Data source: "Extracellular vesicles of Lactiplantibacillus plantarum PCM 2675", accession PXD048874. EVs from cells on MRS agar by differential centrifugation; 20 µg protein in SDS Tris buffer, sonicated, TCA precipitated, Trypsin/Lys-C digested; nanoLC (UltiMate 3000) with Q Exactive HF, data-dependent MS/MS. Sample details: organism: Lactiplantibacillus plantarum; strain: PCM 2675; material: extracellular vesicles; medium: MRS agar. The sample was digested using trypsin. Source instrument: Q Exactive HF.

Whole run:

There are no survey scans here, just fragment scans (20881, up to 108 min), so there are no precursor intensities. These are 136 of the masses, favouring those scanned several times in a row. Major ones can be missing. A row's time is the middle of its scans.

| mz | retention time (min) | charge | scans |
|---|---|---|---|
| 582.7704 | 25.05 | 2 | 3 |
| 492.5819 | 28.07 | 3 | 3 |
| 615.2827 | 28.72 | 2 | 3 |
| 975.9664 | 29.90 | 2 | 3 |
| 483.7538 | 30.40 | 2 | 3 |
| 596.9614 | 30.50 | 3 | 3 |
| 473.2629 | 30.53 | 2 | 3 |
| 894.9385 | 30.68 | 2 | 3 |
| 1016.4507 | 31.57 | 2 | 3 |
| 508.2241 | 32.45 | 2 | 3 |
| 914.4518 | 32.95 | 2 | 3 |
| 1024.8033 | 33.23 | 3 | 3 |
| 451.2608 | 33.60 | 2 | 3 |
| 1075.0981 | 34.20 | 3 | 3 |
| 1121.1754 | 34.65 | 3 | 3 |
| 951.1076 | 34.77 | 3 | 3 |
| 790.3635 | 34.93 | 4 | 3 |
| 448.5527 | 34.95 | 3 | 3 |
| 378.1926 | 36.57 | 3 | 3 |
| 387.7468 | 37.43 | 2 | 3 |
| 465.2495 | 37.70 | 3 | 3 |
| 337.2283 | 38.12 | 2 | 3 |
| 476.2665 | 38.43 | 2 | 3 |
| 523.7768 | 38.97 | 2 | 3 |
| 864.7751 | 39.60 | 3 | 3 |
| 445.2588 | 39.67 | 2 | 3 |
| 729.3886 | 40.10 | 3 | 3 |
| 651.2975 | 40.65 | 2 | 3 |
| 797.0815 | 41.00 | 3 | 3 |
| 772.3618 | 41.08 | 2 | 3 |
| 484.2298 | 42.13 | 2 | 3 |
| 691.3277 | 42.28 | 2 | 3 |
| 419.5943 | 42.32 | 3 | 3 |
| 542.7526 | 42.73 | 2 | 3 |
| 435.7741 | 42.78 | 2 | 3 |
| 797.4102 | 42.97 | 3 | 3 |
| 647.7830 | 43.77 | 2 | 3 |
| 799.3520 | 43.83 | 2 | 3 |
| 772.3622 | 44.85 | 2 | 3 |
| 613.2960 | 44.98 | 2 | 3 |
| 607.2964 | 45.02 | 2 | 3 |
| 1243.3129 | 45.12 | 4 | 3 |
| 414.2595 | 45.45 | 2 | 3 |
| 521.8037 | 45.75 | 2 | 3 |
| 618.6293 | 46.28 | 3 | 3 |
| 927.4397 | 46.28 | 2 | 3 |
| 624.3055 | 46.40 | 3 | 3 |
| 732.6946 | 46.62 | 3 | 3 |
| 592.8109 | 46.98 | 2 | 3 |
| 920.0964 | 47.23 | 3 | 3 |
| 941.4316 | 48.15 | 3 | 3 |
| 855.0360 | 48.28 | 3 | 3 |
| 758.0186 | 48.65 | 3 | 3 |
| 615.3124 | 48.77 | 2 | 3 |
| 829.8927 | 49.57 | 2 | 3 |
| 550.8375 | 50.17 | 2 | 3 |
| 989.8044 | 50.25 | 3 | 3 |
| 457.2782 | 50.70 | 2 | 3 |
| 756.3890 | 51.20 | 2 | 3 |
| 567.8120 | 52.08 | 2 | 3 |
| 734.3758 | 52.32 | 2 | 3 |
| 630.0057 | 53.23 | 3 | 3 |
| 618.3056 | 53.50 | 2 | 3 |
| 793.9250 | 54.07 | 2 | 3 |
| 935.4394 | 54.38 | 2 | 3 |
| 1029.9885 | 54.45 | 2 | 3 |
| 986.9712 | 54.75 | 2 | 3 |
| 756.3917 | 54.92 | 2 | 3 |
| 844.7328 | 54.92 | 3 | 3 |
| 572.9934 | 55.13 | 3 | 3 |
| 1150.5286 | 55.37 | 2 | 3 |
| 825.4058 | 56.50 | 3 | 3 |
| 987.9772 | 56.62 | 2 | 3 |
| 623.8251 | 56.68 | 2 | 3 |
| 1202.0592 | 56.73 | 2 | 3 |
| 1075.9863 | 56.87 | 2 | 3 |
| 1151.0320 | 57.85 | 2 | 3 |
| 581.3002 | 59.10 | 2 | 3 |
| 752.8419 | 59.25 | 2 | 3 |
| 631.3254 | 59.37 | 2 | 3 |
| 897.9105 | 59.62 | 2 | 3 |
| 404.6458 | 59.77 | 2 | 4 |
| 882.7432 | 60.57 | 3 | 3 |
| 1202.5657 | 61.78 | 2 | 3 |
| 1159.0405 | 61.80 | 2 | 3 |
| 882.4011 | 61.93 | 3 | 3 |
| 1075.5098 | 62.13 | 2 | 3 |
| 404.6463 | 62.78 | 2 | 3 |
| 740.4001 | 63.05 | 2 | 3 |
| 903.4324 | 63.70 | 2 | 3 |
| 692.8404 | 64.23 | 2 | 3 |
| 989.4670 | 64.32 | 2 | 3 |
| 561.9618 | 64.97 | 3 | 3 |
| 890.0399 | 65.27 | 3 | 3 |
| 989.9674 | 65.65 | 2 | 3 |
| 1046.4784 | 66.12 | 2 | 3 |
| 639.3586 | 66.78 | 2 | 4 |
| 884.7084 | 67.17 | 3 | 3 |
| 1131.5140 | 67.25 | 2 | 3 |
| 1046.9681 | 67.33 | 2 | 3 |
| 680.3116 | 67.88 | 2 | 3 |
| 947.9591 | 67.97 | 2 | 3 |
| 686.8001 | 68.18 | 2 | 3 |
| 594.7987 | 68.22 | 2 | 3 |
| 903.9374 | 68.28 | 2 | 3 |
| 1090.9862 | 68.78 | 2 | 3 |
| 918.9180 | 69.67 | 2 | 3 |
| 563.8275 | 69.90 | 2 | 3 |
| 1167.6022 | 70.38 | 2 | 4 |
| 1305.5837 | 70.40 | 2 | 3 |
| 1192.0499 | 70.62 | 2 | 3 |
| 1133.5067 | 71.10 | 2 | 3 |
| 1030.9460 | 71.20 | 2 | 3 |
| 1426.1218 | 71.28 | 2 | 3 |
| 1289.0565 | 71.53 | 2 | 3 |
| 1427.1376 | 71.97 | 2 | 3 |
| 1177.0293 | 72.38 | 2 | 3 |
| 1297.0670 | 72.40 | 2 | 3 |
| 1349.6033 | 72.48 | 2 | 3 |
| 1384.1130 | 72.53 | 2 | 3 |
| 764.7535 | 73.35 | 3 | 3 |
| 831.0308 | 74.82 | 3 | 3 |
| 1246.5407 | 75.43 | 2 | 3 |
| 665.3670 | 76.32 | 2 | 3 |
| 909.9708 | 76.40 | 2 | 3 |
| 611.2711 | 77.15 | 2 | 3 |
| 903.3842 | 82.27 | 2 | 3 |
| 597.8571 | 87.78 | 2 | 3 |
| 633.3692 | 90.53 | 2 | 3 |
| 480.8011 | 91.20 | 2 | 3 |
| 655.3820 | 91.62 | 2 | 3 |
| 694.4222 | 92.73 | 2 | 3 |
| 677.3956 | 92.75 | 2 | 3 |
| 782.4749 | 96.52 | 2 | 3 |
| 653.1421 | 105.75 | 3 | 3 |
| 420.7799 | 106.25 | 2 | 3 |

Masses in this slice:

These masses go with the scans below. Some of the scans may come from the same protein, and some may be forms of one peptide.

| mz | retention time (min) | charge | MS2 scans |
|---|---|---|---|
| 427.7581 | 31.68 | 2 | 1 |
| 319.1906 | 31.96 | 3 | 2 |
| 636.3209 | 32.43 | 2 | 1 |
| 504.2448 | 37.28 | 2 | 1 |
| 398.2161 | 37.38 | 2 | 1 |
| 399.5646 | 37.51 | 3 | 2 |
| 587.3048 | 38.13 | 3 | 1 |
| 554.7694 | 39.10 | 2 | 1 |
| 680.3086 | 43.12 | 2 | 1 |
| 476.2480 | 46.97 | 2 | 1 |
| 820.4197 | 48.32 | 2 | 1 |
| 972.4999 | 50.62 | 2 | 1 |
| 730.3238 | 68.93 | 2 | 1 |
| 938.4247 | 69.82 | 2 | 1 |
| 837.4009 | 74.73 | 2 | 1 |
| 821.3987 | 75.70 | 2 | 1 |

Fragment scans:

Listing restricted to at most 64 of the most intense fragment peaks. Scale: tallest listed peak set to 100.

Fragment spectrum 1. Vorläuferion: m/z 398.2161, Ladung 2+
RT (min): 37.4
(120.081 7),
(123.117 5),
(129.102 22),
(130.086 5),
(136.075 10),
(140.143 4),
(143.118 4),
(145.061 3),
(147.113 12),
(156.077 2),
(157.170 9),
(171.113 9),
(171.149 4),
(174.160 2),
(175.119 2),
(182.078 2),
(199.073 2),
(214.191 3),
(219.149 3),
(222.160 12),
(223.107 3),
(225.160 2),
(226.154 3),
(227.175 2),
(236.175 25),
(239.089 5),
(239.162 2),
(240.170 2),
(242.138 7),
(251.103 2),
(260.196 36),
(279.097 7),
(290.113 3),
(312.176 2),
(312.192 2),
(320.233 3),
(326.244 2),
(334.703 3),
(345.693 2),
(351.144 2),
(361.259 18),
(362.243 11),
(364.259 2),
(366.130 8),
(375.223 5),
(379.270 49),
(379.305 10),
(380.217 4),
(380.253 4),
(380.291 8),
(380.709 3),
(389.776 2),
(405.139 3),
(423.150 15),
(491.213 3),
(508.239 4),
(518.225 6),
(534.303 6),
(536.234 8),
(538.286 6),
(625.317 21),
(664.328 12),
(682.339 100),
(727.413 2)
Annotation:
m/z 147.11: y1 +K
m/z 260.20: y2 +L
m/z 375.22: y3 +D
m/z 538.29: y4 +Y
m/z 625.32: y5 +S
m/z 682.34: y6 +G
m/z 171.11: b2 +IG
m/z 536.23: b5 +SYD
m/z 129.10: y1-H2O
m/z 130.09: y1-NH3
m/z 664.33: y6-H2O
m/z 518.23: b5-H2O
m/z 143.12: a2
m/z 508.24: a5
m/z 145.06: GS internal
m/z 223.11: SY-CO internal
m/z 251.10: SY internal
m/z 279.10: YD internal
m/z 366.13: SYD internal
m/z 423.15: GSYD internal
m/z 136.08: imm Y
Suggested sequence: IGSYDLK
Reliability: 99%
Protein: Carnitine transport binding protein OpuCC (JH395_08470, A0A0G9FC86, Lactiplantibacillus plantarum)

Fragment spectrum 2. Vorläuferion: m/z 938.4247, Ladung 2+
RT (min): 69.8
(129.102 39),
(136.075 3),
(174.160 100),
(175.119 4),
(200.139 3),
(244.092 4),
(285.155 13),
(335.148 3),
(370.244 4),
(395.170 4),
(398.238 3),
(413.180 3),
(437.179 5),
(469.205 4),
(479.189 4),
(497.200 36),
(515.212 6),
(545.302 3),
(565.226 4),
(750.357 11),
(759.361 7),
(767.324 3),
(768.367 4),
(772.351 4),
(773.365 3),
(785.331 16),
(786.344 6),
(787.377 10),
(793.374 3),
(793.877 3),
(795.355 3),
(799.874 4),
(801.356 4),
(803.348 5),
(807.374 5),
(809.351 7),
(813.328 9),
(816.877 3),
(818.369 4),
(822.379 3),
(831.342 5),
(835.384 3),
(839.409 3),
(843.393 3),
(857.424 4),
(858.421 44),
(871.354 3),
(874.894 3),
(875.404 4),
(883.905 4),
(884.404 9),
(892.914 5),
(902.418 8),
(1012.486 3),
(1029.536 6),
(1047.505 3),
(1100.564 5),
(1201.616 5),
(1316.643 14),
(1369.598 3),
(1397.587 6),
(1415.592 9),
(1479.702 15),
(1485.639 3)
Annotation: no assignments
Suggested sequence: no peptide assigned

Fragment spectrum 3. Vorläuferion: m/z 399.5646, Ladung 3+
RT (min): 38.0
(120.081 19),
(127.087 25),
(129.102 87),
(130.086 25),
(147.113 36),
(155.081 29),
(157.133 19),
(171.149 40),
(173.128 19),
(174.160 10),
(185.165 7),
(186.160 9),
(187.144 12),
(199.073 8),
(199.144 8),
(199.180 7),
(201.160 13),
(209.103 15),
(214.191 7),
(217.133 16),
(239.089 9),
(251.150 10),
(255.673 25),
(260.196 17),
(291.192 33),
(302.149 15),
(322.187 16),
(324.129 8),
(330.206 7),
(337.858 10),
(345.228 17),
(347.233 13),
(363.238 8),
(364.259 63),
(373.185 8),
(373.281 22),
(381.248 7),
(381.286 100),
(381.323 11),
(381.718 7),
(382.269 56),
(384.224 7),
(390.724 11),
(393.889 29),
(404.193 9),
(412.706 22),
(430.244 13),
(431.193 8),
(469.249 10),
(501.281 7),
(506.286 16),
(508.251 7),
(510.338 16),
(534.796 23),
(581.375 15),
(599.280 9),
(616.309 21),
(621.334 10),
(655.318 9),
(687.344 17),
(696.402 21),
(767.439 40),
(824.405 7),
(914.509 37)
Annotation:
m/z 147.11: y1 +K
m/z 260.20: y2 +L
m/z 373.28: y3 +L
m/z 187.14: y3++
m/z 510.34: y4 +H
m/z 255.67: y4++
m/z 581.38: y5 +A
m/z 291.19: y5++
m/z 696.40: y6 +D
m/z 767.44: y7 +A
m/z 384.22: y7++
m/z 914.51: y8 +F
m/z 506.29: y9++ +P
m/z 337.86: y9+++
m/z 534.80: y10++ +G
m/z 430.24: b4
m/z 501.28: b5 +A
m/z 616.31: b6 +D
m/z 687.34: b7 +A
m/z 824.41: b8 +H
m/z 412.71: b8++
m/z 469.25: b9++ +L
m/z 129.10: y1-H2O
m/z 130.09: y1-NH3
m/z 599.28: b6-NH3
m/z 404.19: b8-NH3++
m/z 393.89: precursor-NH3+++
m/z 127.09: GP-CO internal
m/z 155.08: GP internal
m/z 209.10: AH internal
m/z 251.15: HL internal
m/z 302.15: GPF internal
m/z 322.19: AHL internal
m/z 324.13: DAH internal
m/z 373.19: GPFA internal
m/z 431.19: PFAD internal
m/z 120.08: imm F
Suggested sequence: KGPFADAHLLK
Reliability: 99%
Protein: Small ribosomal subunit protein uS19 (rpsS, Q88XY2, Lactiplantibacillus plantarum)

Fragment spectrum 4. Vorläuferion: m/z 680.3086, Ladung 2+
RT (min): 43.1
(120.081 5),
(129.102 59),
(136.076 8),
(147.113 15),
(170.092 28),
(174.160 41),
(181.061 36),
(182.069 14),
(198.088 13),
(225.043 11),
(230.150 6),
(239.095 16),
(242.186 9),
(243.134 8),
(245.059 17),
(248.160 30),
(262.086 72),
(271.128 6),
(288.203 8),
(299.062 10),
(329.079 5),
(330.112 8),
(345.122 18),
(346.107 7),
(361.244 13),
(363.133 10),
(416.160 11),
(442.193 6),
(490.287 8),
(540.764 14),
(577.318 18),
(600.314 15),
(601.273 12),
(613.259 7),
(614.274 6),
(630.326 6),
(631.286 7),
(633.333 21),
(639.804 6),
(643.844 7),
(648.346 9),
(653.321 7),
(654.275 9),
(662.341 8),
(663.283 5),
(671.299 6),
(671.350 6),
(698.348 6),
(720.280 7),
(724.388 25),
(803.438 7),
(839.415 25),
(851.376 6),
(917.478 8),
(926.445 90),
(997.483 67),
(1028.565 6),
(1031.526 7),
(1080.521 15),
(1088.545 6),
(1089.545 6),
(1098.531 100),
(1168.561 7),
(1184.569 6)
Annotation:
m/z 147.11: y1 +K
m/z 248.16: y2 +T
m/z 361.24: y3 +I
m/z 490.29: y4 +E
m/z 577.32: y5 +S
m/z 724.39: y6 +F
m/z 839.42: y7 +D
m/z 926.45: y8 +S
m/z 997.48: y9 +A
m/z 1098.53: y10 +T
m/z 262.09: b2 +NM(ox)
m/z 363.13: b3 +T
m/z 129.10: y1-H2O
m/z 230.15: y2-H2O
m/z 1080.52: y10-H2O
m/z 540.76: y10-H2O++
m/z 198.09: b2-CH4SO
m/z 245.06: b2-NH3
m/z 345.12: b3-H2O
m/z 346.11: b3-NH3
m/z 416.16: b4-H2O
m/z 671.30: precursor-H2O++
m/z 243.13: EI internal
m/z 120.08: imm F
Suggested sequence: NM(ox)TASDFSEITK
Reliability: 99%
Protein: Large ribosomal subunit protein uL2 (rplB, Q88XY3, Lactiplantibacillus plantarum)

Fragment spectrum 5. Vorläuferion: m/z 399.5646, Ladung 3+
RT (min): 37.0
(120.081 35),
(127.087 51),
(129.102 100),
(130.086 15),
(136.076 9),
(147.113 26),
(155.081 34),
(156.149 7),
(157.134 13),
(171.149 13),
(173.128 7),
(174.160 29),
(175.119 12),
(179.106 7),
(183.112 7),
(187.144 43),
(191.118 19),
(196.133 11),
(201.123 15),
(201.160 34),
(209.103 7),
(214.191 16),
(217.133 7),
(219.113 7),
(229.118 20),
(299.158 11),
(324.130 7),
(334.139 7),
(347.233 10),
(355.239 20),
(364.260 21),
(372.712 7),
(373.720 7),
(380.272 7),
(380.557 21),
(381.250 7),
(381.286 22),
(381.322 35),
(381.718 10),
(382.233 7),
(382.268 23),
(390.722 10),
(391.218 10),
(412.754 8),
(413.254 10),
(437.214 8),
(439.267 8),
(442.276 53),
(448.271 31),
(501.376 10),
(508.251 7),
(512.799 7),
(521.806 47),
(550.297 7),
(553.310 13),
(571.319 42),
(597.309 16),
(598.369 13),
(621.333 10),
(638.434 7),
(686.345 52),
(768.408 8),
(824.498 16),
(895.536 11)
Annotation:
m/z 147.11: y1 +K
m/z 501.38: y4 +LLK
m/z 638.43: y5 +H
m/z 355.24: y6++ +A
m/z 824.50: y7 +D
m/z 412.75: y7++
m/z 895.54: y8 +A
m/z 448.27: y8++
m/z 521.81: y9++ +F
m/z 380.56: y10+++ +P
m/z 155.08: b2 +GP
m/z 129.10: y1-H2O
m/z 130.09: y1-NH3
m/z 439.27: y8-H2O++
m/z 512.80: y9-H2O++
m/z 127.09: a2
m/z 324.13: DAH internal
m/z 334.14: FAD internal
m/z 437.21: DAHL internal
m/z 120.08: imm F
Suggested sequence: GPFADAHLLKK
Reliability: 99%
Protein: Small ribosomal subunit protein uS19 (rpsS, Q88XY2, Lactiplantibacillus plantarum)

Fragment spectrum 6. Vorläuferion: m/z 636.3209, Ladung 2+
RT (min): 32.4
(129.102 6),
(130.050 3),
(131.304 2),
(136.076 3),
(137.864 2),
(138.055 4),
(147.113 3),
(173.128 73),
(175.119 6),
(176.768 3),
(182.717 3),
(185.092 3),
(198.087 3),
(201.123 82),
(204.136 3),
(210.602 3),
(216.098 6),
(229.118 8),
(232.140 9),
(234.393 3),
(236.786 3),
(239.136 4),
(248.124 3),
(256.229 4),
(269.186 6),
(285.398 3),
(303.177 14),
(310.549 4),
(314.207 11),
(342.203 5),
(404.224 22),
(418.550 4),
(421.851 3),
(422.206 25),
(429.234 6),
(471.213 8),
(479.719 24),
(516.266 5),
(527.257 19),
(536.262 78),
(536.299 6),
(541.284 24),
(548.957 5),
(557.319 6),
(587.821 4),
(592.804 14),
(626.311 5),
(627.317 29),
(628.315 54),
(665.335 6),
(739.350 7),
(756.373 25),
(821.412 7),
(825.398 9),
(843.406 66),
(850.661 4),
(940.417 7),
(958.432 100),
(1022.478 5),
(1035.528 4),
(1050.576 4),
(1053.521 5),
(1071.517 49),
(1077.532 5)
Annotation:
m/z 175.12: y1 +R
m/z 232.14: y2 +G
m/z 303.18: y3 +A
m/z 404.22: y4 +T
m/z 541.28: y5 +H
m/z 628.32: y6 +S
m/z 756.37: y7 +Q
m/z 843.41: y8 +S
m/z 422.21: y8++
m/z 958.43: y9 +D
m/z 479.72: y9++
m/z 1071.52: y10 +L
m/z 536.26: y10++
m/z 592.80: y11++ +L
m/z 201.12: b2 +SL
m/z 314.21: b3 +L
m/z 429.23: b4 +D
m/z 516.27: b5 +S
m/z 739.35: y7-NH3
m/z 825.40: y8-H2O
m/z 940.42: y9-H2O
m/z 527.26: y10-H2O++
m/z 626.31: b6-H2O
m/z 173.13: a2
m/z 627.32: precursor-H2O++
m/z 198.09: SQ-H2O internal
m/z 216.10: SQ internal
m/z 229.12: LD internal
m/z 342.20: LLD internal
Suggested sequence: SLLDSQSHTAGR
Reliability: 99%
Protein: Large ribosomal subunit protein uL2 (rplB, Q88XY3, Lactiplantibacillus plantarum)

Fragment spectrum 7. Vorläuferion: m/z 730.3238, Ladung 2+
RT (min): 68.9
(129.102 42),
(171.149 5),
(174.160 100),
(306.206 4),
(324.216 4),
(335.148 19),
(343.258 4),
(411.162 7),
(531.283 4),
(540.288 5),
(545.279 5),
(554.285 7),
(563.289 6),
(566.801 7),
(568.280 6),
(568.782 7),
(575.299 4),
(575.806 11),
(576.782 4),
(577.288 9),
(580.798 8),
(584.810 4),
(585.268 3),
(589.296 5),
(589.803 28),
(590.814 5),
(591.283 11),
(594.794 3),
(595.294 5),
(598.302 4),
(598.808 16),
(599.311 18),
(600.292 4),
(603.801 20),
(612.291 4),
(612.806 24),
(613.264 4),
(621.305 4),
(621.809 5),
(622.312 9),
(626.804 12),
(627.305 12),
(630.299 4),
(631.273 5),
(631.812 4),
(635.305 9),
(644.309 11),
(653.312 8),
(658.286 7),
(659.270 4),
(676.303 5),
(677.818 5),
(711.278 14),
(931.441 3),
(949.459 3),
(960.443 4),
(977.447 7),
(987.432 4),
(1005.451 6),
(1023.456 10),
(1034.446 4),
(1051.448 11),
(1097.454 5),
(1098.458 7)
Annotation: no assignments
Suggested sequence: no reliable match

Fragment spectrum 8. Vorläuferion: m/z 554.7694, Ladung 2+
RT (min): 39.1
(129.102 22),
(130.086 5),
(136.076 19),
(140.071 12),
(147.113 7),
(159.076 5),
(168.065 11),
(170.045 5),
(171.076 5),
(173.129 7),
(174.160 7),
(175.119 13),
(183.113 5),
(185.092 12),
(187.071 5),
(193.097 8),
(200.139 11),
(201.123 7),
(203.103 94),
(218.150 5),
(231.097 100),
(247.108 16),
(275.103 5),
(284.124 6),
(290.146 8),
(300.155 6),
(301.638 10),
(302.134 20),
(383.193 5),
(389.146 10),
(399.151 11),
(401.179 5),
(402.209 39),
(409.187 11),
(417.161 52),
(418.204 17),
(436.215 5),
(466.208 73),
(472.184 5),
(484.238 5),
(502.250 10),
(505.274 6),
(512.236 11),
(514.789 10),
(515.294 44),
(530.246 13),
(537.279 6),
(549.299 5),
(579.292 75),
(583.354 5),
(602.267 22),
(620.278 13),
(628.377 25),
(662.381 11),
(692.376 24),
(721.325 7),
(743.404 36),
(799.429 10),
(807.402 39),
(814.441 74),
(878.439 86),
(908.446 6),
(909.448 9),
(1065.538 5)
Annotation:
m/z 175.12: y1 +R
m/z 409.19: y3 +SM(ox)
m/z 466.21: y4 +G
m/z 579.29: y5 +I
m/z 290.15: y5++
m/z 692.38: y6 +I
m/z 807.40: y7 +D
m/z 878.44: y8 +A
m/z 231.10: b2 +TE
m/z 302.13: b3 +A
m/z 417.16: b4 +D
m/z 530.25: b5 +I
m/z 402.21: y4-CH4SO
m/z 515.29: y5-CH4SO
m/z 628.38: y6-CH4SO
m/z 743.40: y7-CH4SO
m/z 814.44: y8-CH4SO
m/z 284.12: b3-H2O
m/z 399.15: b4-H2O
m/z 512.24: b5-H2O
m/z 203.10: a2
m/z 502.25: a5
m/z 159.08: AD-CO internal
m/z 187.07: AD internal
m/z 300.16: ADI internal
Suggested sequence: TEADIIGSM(ox)R
Reliability: 99%
Protein: Lysozyme (Nizo2260_0033, A0AB34Y831, Lactiplantibacillus plantarum)

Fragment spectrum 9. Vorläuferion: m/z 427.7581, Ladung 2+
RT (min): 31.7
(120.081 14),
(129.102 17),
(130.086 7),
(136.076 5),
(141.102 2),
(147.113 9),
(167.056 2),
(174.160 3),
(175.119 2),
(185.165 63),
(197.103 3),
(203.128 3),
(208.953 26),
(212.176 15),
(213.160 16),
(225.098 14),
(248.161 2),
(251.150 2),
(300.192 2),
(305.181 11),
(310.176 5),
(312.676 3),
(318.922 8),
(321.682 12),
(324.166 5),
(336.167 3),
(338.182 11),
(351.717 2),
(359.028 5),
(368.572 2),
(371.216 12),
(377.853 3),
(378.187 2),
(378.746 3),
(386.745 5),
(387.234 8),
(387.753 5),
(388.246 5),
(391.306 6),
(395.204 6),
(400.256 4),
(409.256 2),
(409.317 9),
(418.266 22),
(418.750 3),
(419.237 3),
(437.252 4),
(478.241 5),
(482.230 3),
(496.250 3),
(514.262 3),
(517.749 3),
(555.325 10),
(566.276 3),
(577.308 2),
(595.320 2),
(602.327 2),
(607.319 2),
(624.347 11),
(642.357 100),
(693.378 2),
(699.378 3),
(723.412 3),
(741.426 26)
Annotation:
m/z 147.11: y1 +K
m/z 248.16: y2 +T
m/z 305.18: y3 +G
m/z 418.27: y4 +L
m/z 555.33: y5 +H
m/z 642.36: y6 +S
m/z 321.68: y6++
m/z 741.43: y7 +V
m/z 371.22: y7++
m/z 213.16: b2 +LV
m/z 300.19: b3 +S
m/z 437.25: b4 +H
m/z 129.10: y1-H2O
m/z 130.09: y1-NH3
m/z 400.26: y4-H2O
m/z 624.35: y6-H2O
m/z 312.68: y6-H2O++
m/z 723.41: y7-H2O
m/z 185.17: a2
m/z 409.26: a4
m/z 418.75: precursor-H2O++
m/z 197.10: SH-CO internal
m/z 225.10: SH internal
m/z 251.15: HL internal
m/z 324.17: VSH internal
m/z 338.18: SHL internal
m/z 395.20: SHLG internal
Suggested sequence: LVSHLGTK
Reliability: 99%
Protein: YkuD domain-containing protein (Nizo2260_0034, A0AB34Y548, Lactiplantibacillus plantarum)

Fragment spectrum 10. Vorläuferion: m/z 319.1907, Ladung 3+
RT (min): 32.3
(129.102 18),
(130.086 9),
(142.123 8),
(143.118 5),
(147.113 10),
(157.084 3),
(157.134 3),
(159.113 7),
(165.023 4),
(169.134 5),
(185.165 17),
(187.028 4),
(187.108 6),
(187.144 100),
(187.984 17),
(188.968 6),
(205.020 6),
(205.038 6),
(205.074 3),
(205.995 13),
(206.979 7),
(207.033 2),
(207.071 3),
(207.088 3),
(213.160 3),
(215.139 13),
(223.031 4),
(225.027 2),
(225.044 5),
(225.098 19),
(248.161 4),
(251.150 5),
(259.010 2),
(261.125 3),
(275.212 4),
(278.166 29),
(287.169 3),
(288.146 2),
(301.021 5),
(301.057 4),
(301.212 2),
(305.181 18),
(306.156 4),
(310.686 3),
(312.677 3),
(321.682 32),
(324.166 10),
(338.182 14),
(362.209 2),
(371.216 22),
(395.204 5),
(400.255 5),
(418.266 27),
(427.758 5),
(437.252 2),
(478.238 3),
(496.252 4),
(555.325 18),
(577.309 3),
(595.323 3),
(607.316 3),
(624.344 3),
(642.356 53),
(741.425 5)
Relative to scan 9, this peptide measures about 101.05 Da heavier. Recurring here: scan 9's y2, y3, y4, y5, y6, y6++, y7 and y7++.
Annotation:
m/z 147.11: y1 +K
m/z 248.16: y2 +T
m/z 305.18: y3 +G
m/z 418.27: y4 +L
m/z 555.33: y5 +H
m/z 278.17: y5++
m/z 642.36: y6 +S
m/z 321.68: y6++
m/z 741.43: y7 +V
m/z 371.22: y7++
m/z 427.76: y8++ +L
m/z 215.14: b2 +TL
m/z 129.10: y1-H2O
m/z 130.09: y1-NH3
m/z 287.17: y3-H2O
m/z 400.26: y4-H2O
m/z 624.34: y6-H2O
m/z 312.68: y6-H2O++
m/z 362.21: y7-H2O++
m/z 187.14: a2
m/z 159.11: VS-CO internal
m/z 185.17: LV-CO internal
m/z 187.11: VS internal
m/z 207.09: SH-H2O internal
m/z 213.16: LV internal
m/z 225.10: SH internal
m/z 251.15: HL internal
m/z 306.16: VSH-H2O internal
m/z 324.17: VSH internal
m/z 338.18: SHL internal
m/z 395.20: SHLG internal
m/z 437.25: LVSH internal
Suggested sequence: TLVSHLGTK
Reliability: 99%
Protein: YkuD domain-containing protein (Nizo2260_0034, A0AB34Y548, Lactiplantibacillus plantarum)

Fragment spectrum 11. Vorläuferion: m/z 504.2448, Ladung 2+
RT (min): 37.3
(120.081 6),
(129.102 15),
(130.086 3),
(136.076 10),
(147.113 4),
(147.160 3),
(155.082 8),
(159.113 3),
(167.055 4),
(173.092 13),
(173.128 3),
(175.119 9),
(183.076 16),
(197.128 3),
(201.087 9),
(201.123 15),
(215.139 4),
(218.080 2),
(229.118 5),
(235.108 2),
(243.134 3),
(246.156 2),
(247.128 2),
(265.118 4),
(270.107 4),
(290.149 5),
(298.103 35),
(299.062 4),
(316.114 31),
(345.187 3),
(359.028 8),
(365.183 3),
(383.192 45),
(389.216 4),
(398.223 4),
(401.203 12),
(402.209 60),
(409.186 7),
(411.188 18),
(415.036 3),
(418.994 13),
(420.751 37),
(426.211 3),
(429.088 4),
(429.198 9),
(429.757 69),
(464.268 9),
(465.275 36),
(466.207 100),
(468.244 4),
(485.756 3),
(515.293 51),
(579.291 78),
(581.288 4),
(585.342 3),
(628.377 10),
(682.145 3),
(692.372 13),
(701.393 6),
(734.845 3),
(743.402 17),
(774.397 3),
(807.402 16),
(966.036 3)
Against scan 8, the neutral mass is about 101.05 Da lighter. Shared peaks include scan 8's y1, y3, y4, y5, y5++, y6 and y7. Moved by the same mass: scan 8's b3 to 201.09 (b2 here), b4 to 316.11 (b3 here), b5 to 429.20 (b4 here).
Annotation:
m/z 175.12: y1 +R
m/z 409.19: y3 +SM(ox)
m/z 466.21: y4 +G
m/z 579.29: y5 +I
m/z 290.15: y5++
m/z 692.37: y6 +I
m/z 807.40: y7 +D
m/z 201.09: b2 +EA
m/z 316.11: b3 +D
m/z 429.20: b4 +I
m/z 345.19: y3-CH4SO
m/z 402.21: y4-CH4SO
m/z 515.29: y5-CH4SO
m/z 628.38: y6-CH4SO
m/z 743.40: y7-CH4SO
m/z 183.08: b2-H2O
m/z 298.10: b3-H2O
m/z 411.19: b4-H2O
m/z 581.29: b6-H2O
m/z 173.09: a2
m/z 401.20: a4
m/z 201.12: DI-CO internal
m/z 229.12: DI internal
Suggested sequence: EADIIGSM(ox)R
Reliability: 99%
Protein: Lysozyme (Nizo2260_0033, A0AB34Y831, Lactiplantibacillus plantarum)

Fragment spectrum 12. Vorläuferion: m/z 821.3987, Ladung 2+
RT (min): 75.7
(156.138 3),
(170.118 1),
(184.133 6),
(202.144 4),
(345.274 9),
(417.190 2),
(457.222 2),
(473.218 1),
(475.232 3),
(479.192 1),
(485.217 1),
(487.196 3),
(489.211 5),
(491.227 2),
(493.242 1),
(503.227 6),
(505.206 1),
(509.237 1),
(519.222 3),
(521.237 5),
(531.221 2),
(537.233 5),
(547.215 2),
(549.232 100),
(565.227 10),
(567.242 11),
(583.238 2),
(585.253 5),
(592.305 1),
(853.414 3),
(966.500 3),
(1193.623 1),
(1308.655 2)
Annotation:
m/z 592.31: y6
m/z 853.41: y8 +NF
m/z 966.50: y9 +L
m/z 1193.62: y11 +NL
m/z 1308.66: y12 +D
Suggested sequence: FWDNLLNFSGTATR
Reliability: 80%
Protein: DUF805 domain-containing protein (D6U17_11545, A0AB37RES3, Lactiplantibacillus pentosus), if the peptide is right

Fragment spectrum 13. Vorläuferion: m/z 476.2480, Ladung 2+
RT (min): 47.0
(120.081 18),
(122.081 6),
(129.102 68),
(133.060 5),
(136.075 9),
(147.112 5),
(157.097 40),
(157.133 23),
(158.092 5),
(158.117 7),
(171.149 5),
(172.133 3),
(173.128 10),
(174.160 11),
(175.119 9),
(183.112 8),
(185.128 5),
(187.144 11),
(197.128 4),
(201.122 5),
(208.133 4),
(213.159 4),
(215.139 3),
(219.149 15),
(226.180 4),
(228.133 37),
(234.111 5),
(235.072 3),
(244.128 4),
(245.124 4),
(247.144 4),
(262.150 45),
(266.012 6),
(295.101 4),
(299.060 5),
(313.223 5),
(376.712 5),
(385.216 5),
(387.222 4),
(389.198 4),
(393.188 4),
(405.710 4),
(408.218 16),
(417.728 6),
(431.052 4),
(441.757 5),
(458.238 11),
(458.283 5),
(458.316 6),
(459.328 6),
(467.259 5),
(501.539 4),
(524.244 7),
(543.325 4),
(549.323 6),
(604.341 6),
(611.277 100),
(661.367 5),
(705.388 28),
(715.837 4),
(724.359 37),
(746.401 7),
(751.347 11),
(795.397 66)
Annotation:
m/z 175.12: y1 +R
m/z 262.15: y2 +S
m/z 524.24: y4 +FD
m/z 611.28: y5 +S
m/z 724.36: y6 +I
m/z 795.40: y7 +A
m/z 157.10: b2 +GV
m/z 228.13: b3 +A
m/z 158.09: y1-NH3
m/z 245.12: y2-NH3
m/z 389.20: y7-H2O++
m/z 129.10: a2
m/z 157.13: AI-CO internal
m/z 173.13: IS-CO internal
m/z 183.11: IS-H2O internal
m/z 185.13: AI internal
m/z 201.12: IS internal
m/z 120.08: imm F
Suggested sequence: GVAISFDSR
Reliability: 99%
Protein: Phosphoglucomutase (C6Y08_08720, A0ABX5CZA1, Lactiplantibacillus pentosus)

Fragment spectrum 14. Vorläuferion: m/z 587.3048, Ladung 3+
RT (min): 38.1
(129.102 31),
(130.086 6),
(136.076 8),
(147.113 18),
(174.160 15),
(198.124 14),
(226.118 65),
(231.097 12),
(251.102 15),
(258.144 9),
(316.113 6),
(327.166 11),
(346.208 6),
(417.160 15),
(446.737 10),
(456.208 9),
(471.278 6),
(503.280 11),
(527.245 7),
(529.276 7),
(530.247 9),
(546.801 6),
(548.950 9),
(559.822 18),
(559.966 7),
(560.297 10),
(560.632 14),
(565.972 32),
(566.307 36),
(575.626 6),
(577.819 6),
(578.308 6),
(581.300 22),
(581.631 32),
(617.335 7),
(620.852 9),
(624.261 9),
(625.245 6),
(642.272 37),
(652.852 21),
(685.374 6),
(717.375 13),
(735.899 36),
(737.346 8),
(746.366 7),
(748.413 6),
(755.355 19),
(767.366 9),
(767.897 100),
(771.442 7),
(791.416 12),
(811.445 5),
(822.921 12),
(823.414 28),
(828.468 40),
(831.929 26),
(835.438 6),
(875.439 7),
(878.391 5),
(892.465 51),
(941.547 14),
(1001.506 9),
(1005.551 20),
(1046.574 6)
Annotation:
m/z 147.11: y1 +K
m/z 346.21: y3 +AQ
m/z 748.41: y6 +M(ox)RV
m/z 835.44: y7 +S
m/z 892.47: y8 +G
m/z 446.74: y8++
m/z 1005.55: y9 +I
m/z 503.28: y9++
m/z 559.82: y10++ +I
m/z 617.34: y11++ +D
m/z 652.85: y12++ +A
m/z 717.38: y13++ +E
m/z 767.90: y14++ +T
m/z 831.93: y15++ +Q
m/z 226.12: b2 +PQ
m/z 327.17: b3 +T
m/z 456.21: b4 +E
m/z 527.25: b5 +A
m/z 642.27: b6 +D
m/z 755.36: b7 +I
m/z 129.10: y1-H2O
m/z 130.09: y1-NH3
m/z 258.14: y2-NH3
m/z 771.44: y7-CH4SO
m/z 828.47: y8-CH4SO
m/z 875.44: y8-NH3
m/z 941.55: y9-CH4SO
m/z 471.28: y9-CH4SO++
m/z 620.85: y12-CH4SO++
m/z 685.37: y13-CH4SO++
m/z 735.90: y14-CH4SO++
m/z 822.92: y15-H2O++
m/z 823.41: y15-NH3++
m/z 624.26: b6-H2O
m/z 625.25: b6-NH3
m/z 737.35: b7-H2O
m/z 198.12: a2
m/z 565.97: precursor-CH4SO+++
m/z 581.30: precursor-H2O+++
m/z 581.63: precursor-NH3+++
m/z 231.10: TE internal
m/z 316.11: EAD internal
m/z 417.16: TEAD internal
m/z 566.31: precursor-CH4SO+++ M+1
Suggested sequence: PQTEADIIGSM(ox)RVAQK
Reliability: 99%
Protein: Lysozyme (Nizo2260_0033, A0AB34Y831, Lactiplantibacillus plantarum)

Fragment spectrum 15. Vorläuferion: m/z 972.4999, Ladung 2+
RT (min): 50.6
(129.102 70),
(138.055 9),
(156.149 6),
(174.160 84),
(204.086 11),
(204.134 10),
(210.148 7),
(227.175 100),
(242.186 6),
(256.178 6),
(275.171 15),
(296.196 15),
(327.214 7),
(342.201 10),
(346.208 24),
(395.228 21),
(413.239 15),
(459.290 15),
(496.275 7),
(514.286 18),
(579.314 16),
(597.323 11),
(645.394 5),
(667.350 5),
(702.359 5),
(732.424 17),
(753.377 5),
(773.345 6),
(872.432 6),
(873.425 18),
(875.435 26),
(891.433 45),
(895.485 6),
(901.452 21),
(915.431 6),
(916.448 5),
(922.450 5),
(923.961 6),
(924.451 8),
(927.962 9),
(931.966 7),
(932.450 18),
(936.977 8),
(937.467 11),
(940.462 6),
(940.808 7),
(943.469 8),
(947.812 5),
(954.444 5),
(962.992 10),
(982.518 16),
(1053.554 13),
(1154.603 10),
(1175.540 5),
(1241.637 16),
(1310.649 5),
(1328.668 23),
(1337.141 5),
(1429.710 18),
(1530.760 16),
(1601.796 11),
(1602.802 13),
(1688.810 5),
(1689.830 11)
Annotation: no assignments
Suggested sequence: no peptide assigned

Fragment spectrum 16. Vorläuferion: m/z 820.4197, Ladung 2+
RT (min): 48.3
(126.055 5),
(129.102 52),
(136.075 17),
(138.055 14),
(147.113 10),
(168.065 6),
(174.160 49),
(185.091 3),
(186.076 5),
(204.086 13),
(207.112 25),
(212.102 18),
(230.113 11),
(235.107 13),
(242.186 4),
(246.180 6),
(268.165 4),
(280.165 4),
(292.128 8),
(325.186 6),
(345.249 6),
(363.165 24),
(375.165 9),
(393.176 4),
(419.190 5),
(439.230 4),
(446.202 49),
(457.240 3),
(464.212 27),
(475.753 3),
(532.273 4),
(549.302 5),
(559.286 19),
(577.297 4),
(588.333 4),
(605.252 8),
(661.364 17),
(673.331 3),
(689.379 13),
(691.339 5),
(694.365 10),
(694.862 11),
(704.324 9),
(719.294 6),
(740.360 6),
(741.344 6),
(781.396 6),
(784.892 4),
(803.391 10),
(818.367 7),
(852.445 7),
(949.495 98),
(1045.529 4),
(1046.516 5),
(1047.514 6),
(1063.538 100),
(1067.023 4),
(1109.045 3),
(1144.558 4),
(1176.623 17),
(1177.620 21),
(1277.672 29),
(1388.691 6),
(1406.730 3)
Annotation:
m/z 147.11: y1 +K
m/z 246.18: y2 +V
m/z 345.25: y3 +V
m/z 588.33: y5 +NE
m/z 689.38: y6 +T
m/z 852.45: y7 +Y
m/z 949.50: y8 +P
m/z 1063.54: y9 +N
m/z 532.27: y9++
m/z 1176.62: y10 +I
m/z 1277.67: y11 +T
m/z 784.89: y13++ +YQ
m/z 235.11: b2 +AY
m/z 363.17: b3 +Q
m/z 464.21: b4 +T
m/z 577.30: b5 +I
m/z 691.34: b6 +N
m/z 129.10: y1-H2O
m/z 1045.53: y9-H2O
m/z 1046.52: y9-NH3
m/z 1388.69: y12-NH3
m/z 694.37: y12-H2O++
m/z 446.20: b4-H2O
m/z 559.29: b5-H2O
m/z 673.33: b6-H2O
m/z 207.11: a2
m/z 549.30: a5
m/z 212.10: NP internal
m/z 230.11: QT internal
m/z 292.13: YQ internal
m/z 325.19: INP internal
m/z 375.17: NPY internal
m/z 393.18: YQT internal
m/z 457.24: QTIN internal
m/z 605.25: PYTNE internal
m/z 704.32: PYTNEV internal
m/z 136.08: imm Y
m/z 694.86: y12-H2O++ M+1
m/z 1047.51: y9-NH3 M+1
m/z 1177.62: y10 M+1
Suggested sequence: AYQTINPYTNEVVK
Reliability: 99%
Protein: NAD-dependent succinate-semialdehyde dehydrogenase (gabD, A0A0M4RTT5, Lactiplantibacillus plantarum)

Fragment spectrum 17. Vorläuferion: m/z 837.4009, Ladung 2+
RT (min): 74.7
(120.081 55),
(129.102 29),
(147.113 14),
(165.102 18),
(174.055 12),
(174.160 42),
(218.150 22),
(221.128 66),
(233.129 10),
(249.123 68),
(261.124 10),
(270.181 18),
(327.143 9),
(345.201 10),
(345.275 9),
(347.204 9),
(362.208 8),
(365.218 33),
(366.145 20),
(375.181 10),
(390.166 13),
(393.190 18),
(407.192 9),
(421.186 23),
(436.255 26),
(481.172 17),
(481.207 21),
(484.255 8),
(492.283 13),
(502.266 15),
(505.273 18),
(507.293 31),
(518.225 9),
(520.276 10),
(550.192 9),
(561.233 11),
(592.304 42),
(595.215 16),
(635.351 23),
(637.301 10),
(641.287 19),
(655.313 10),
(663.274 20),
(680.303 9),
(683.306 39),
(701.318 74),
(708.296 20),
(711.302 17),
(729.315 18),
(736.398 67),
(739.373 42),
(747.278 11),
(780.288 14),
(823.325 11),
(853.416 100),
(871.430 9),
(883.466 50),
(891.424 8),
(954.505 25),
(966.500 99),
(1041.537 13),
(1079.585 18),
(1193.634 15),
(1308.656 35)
Annotation:
m/z 347.20: y3 +ATR
m/z 505.27: y5 +GT
m/z 592.30: y6 +S
m/z 739.37: y7 +F
m/z 853.42: y8 +N
m/z 966.50: y9 +L
m/z 1079.59: y10 +L
m/z 1193.63: y11 +N
m/z 1308.66: y12 +D
m/z 366.15: b2 +FW(diox)
m/z 481.17: b3 +D
m/z 595.22: b4 +N
m/z 708.30: b5 +L
m/z 680.30: a5
m/z 561.23: W(diox)DNL internal
m/z 120.08: imm F
Suggested sequence: FW(diox)DNLLNFSGTATR
Reliability: 90%
Protein: DUF805 domain-containing protein (D6U17_11545, A0AB37RES3, Lactiplantibacillus pentosus)

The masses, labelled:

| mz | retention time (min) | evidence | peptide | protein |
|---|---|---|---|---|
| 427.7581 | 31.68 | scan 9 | LVSHLGTK | YkuD domain-containing protein (A0AB34Y548) |
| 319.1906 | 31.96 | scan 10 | TLVSHLGTK | YkuD domain-containing protein (A0AB34Y548) |
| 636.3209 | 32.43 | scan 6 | SLLDSQSHTAGR | rplB |
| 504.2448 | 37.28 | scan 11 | EADIIGSM(ox)R | Lysozyme (A0AB34Y831) |
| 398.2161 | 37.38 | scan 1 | IGSYDLK | Carnitine transport binding protein OpuCC (A0A0G9FC86) |
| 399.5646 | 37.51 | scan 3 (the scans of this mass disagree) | KGPFADAHLLK | rpsS |
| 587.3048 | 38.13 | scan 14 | PQTEADIIGSM(ox)RVAQK | Lysozyme (A0AB34Y831) |
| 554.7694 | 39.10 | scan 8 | TEADIIGSM(ox)R | Lysozyme (A0AB34Y831) |
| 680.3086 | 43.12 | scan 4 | NM(ox)TASDFSEITK | rplB |
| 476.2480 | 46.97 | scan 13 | GVAISFDSR | Phosphoglucomutase (A0ABX5CZA1) |
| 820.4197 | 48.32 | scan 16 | AYQTINPYTNEVVK | gabD |
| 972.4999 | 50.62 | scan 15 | unlabelled | - |
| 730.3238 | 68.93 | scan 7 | unlabelled | - |
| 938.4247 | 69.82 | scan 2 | unlabelled | - |
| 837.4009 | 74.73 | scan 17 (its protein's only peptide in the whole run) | FW(diox)DNLLNFSGTATR | DUF805 domain-containing protein (A0AB37RES3) (rests on one peptide) |
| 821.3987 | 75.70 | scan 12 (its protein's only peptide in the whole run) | FWDNLLNFSGTATR (uncertain) | DUF805 domain-containing protein (A0AB37RES3), if the peptide is right (rests on one peptide) |

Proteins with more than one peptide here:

- Scans 3 and 5: 2 peptides of Small ribosomal subunit protein uS19 (rpsS, Q88XY2, Lactiplantibacillus plantarum). These scans cover residues 7-18 of its 91 residues.
- Scans 4 and 6: 2 peptides of Large ribosomal subunit protein uL2 (rplB, Q88XY3, Lactiplantibacillus plantarum). These scans cover residues 15-26 and 32-43 of its 279 residues.
- Scans 8, 11 and 14: 3 peptides of Lysozyme (Nizo2260_0033, A0AB34Y831, Lactiplantibacillus plantarum). These scans cover residues 861-876 of its 925 residues.
- Scans 9 and 10: 2 peptides of YkuD domain-containing protein (Nizo2260_0034, A0AB34Y548, Lactiplantibacillus plantarum). These scans cover residues 62-70 of its 85 residues.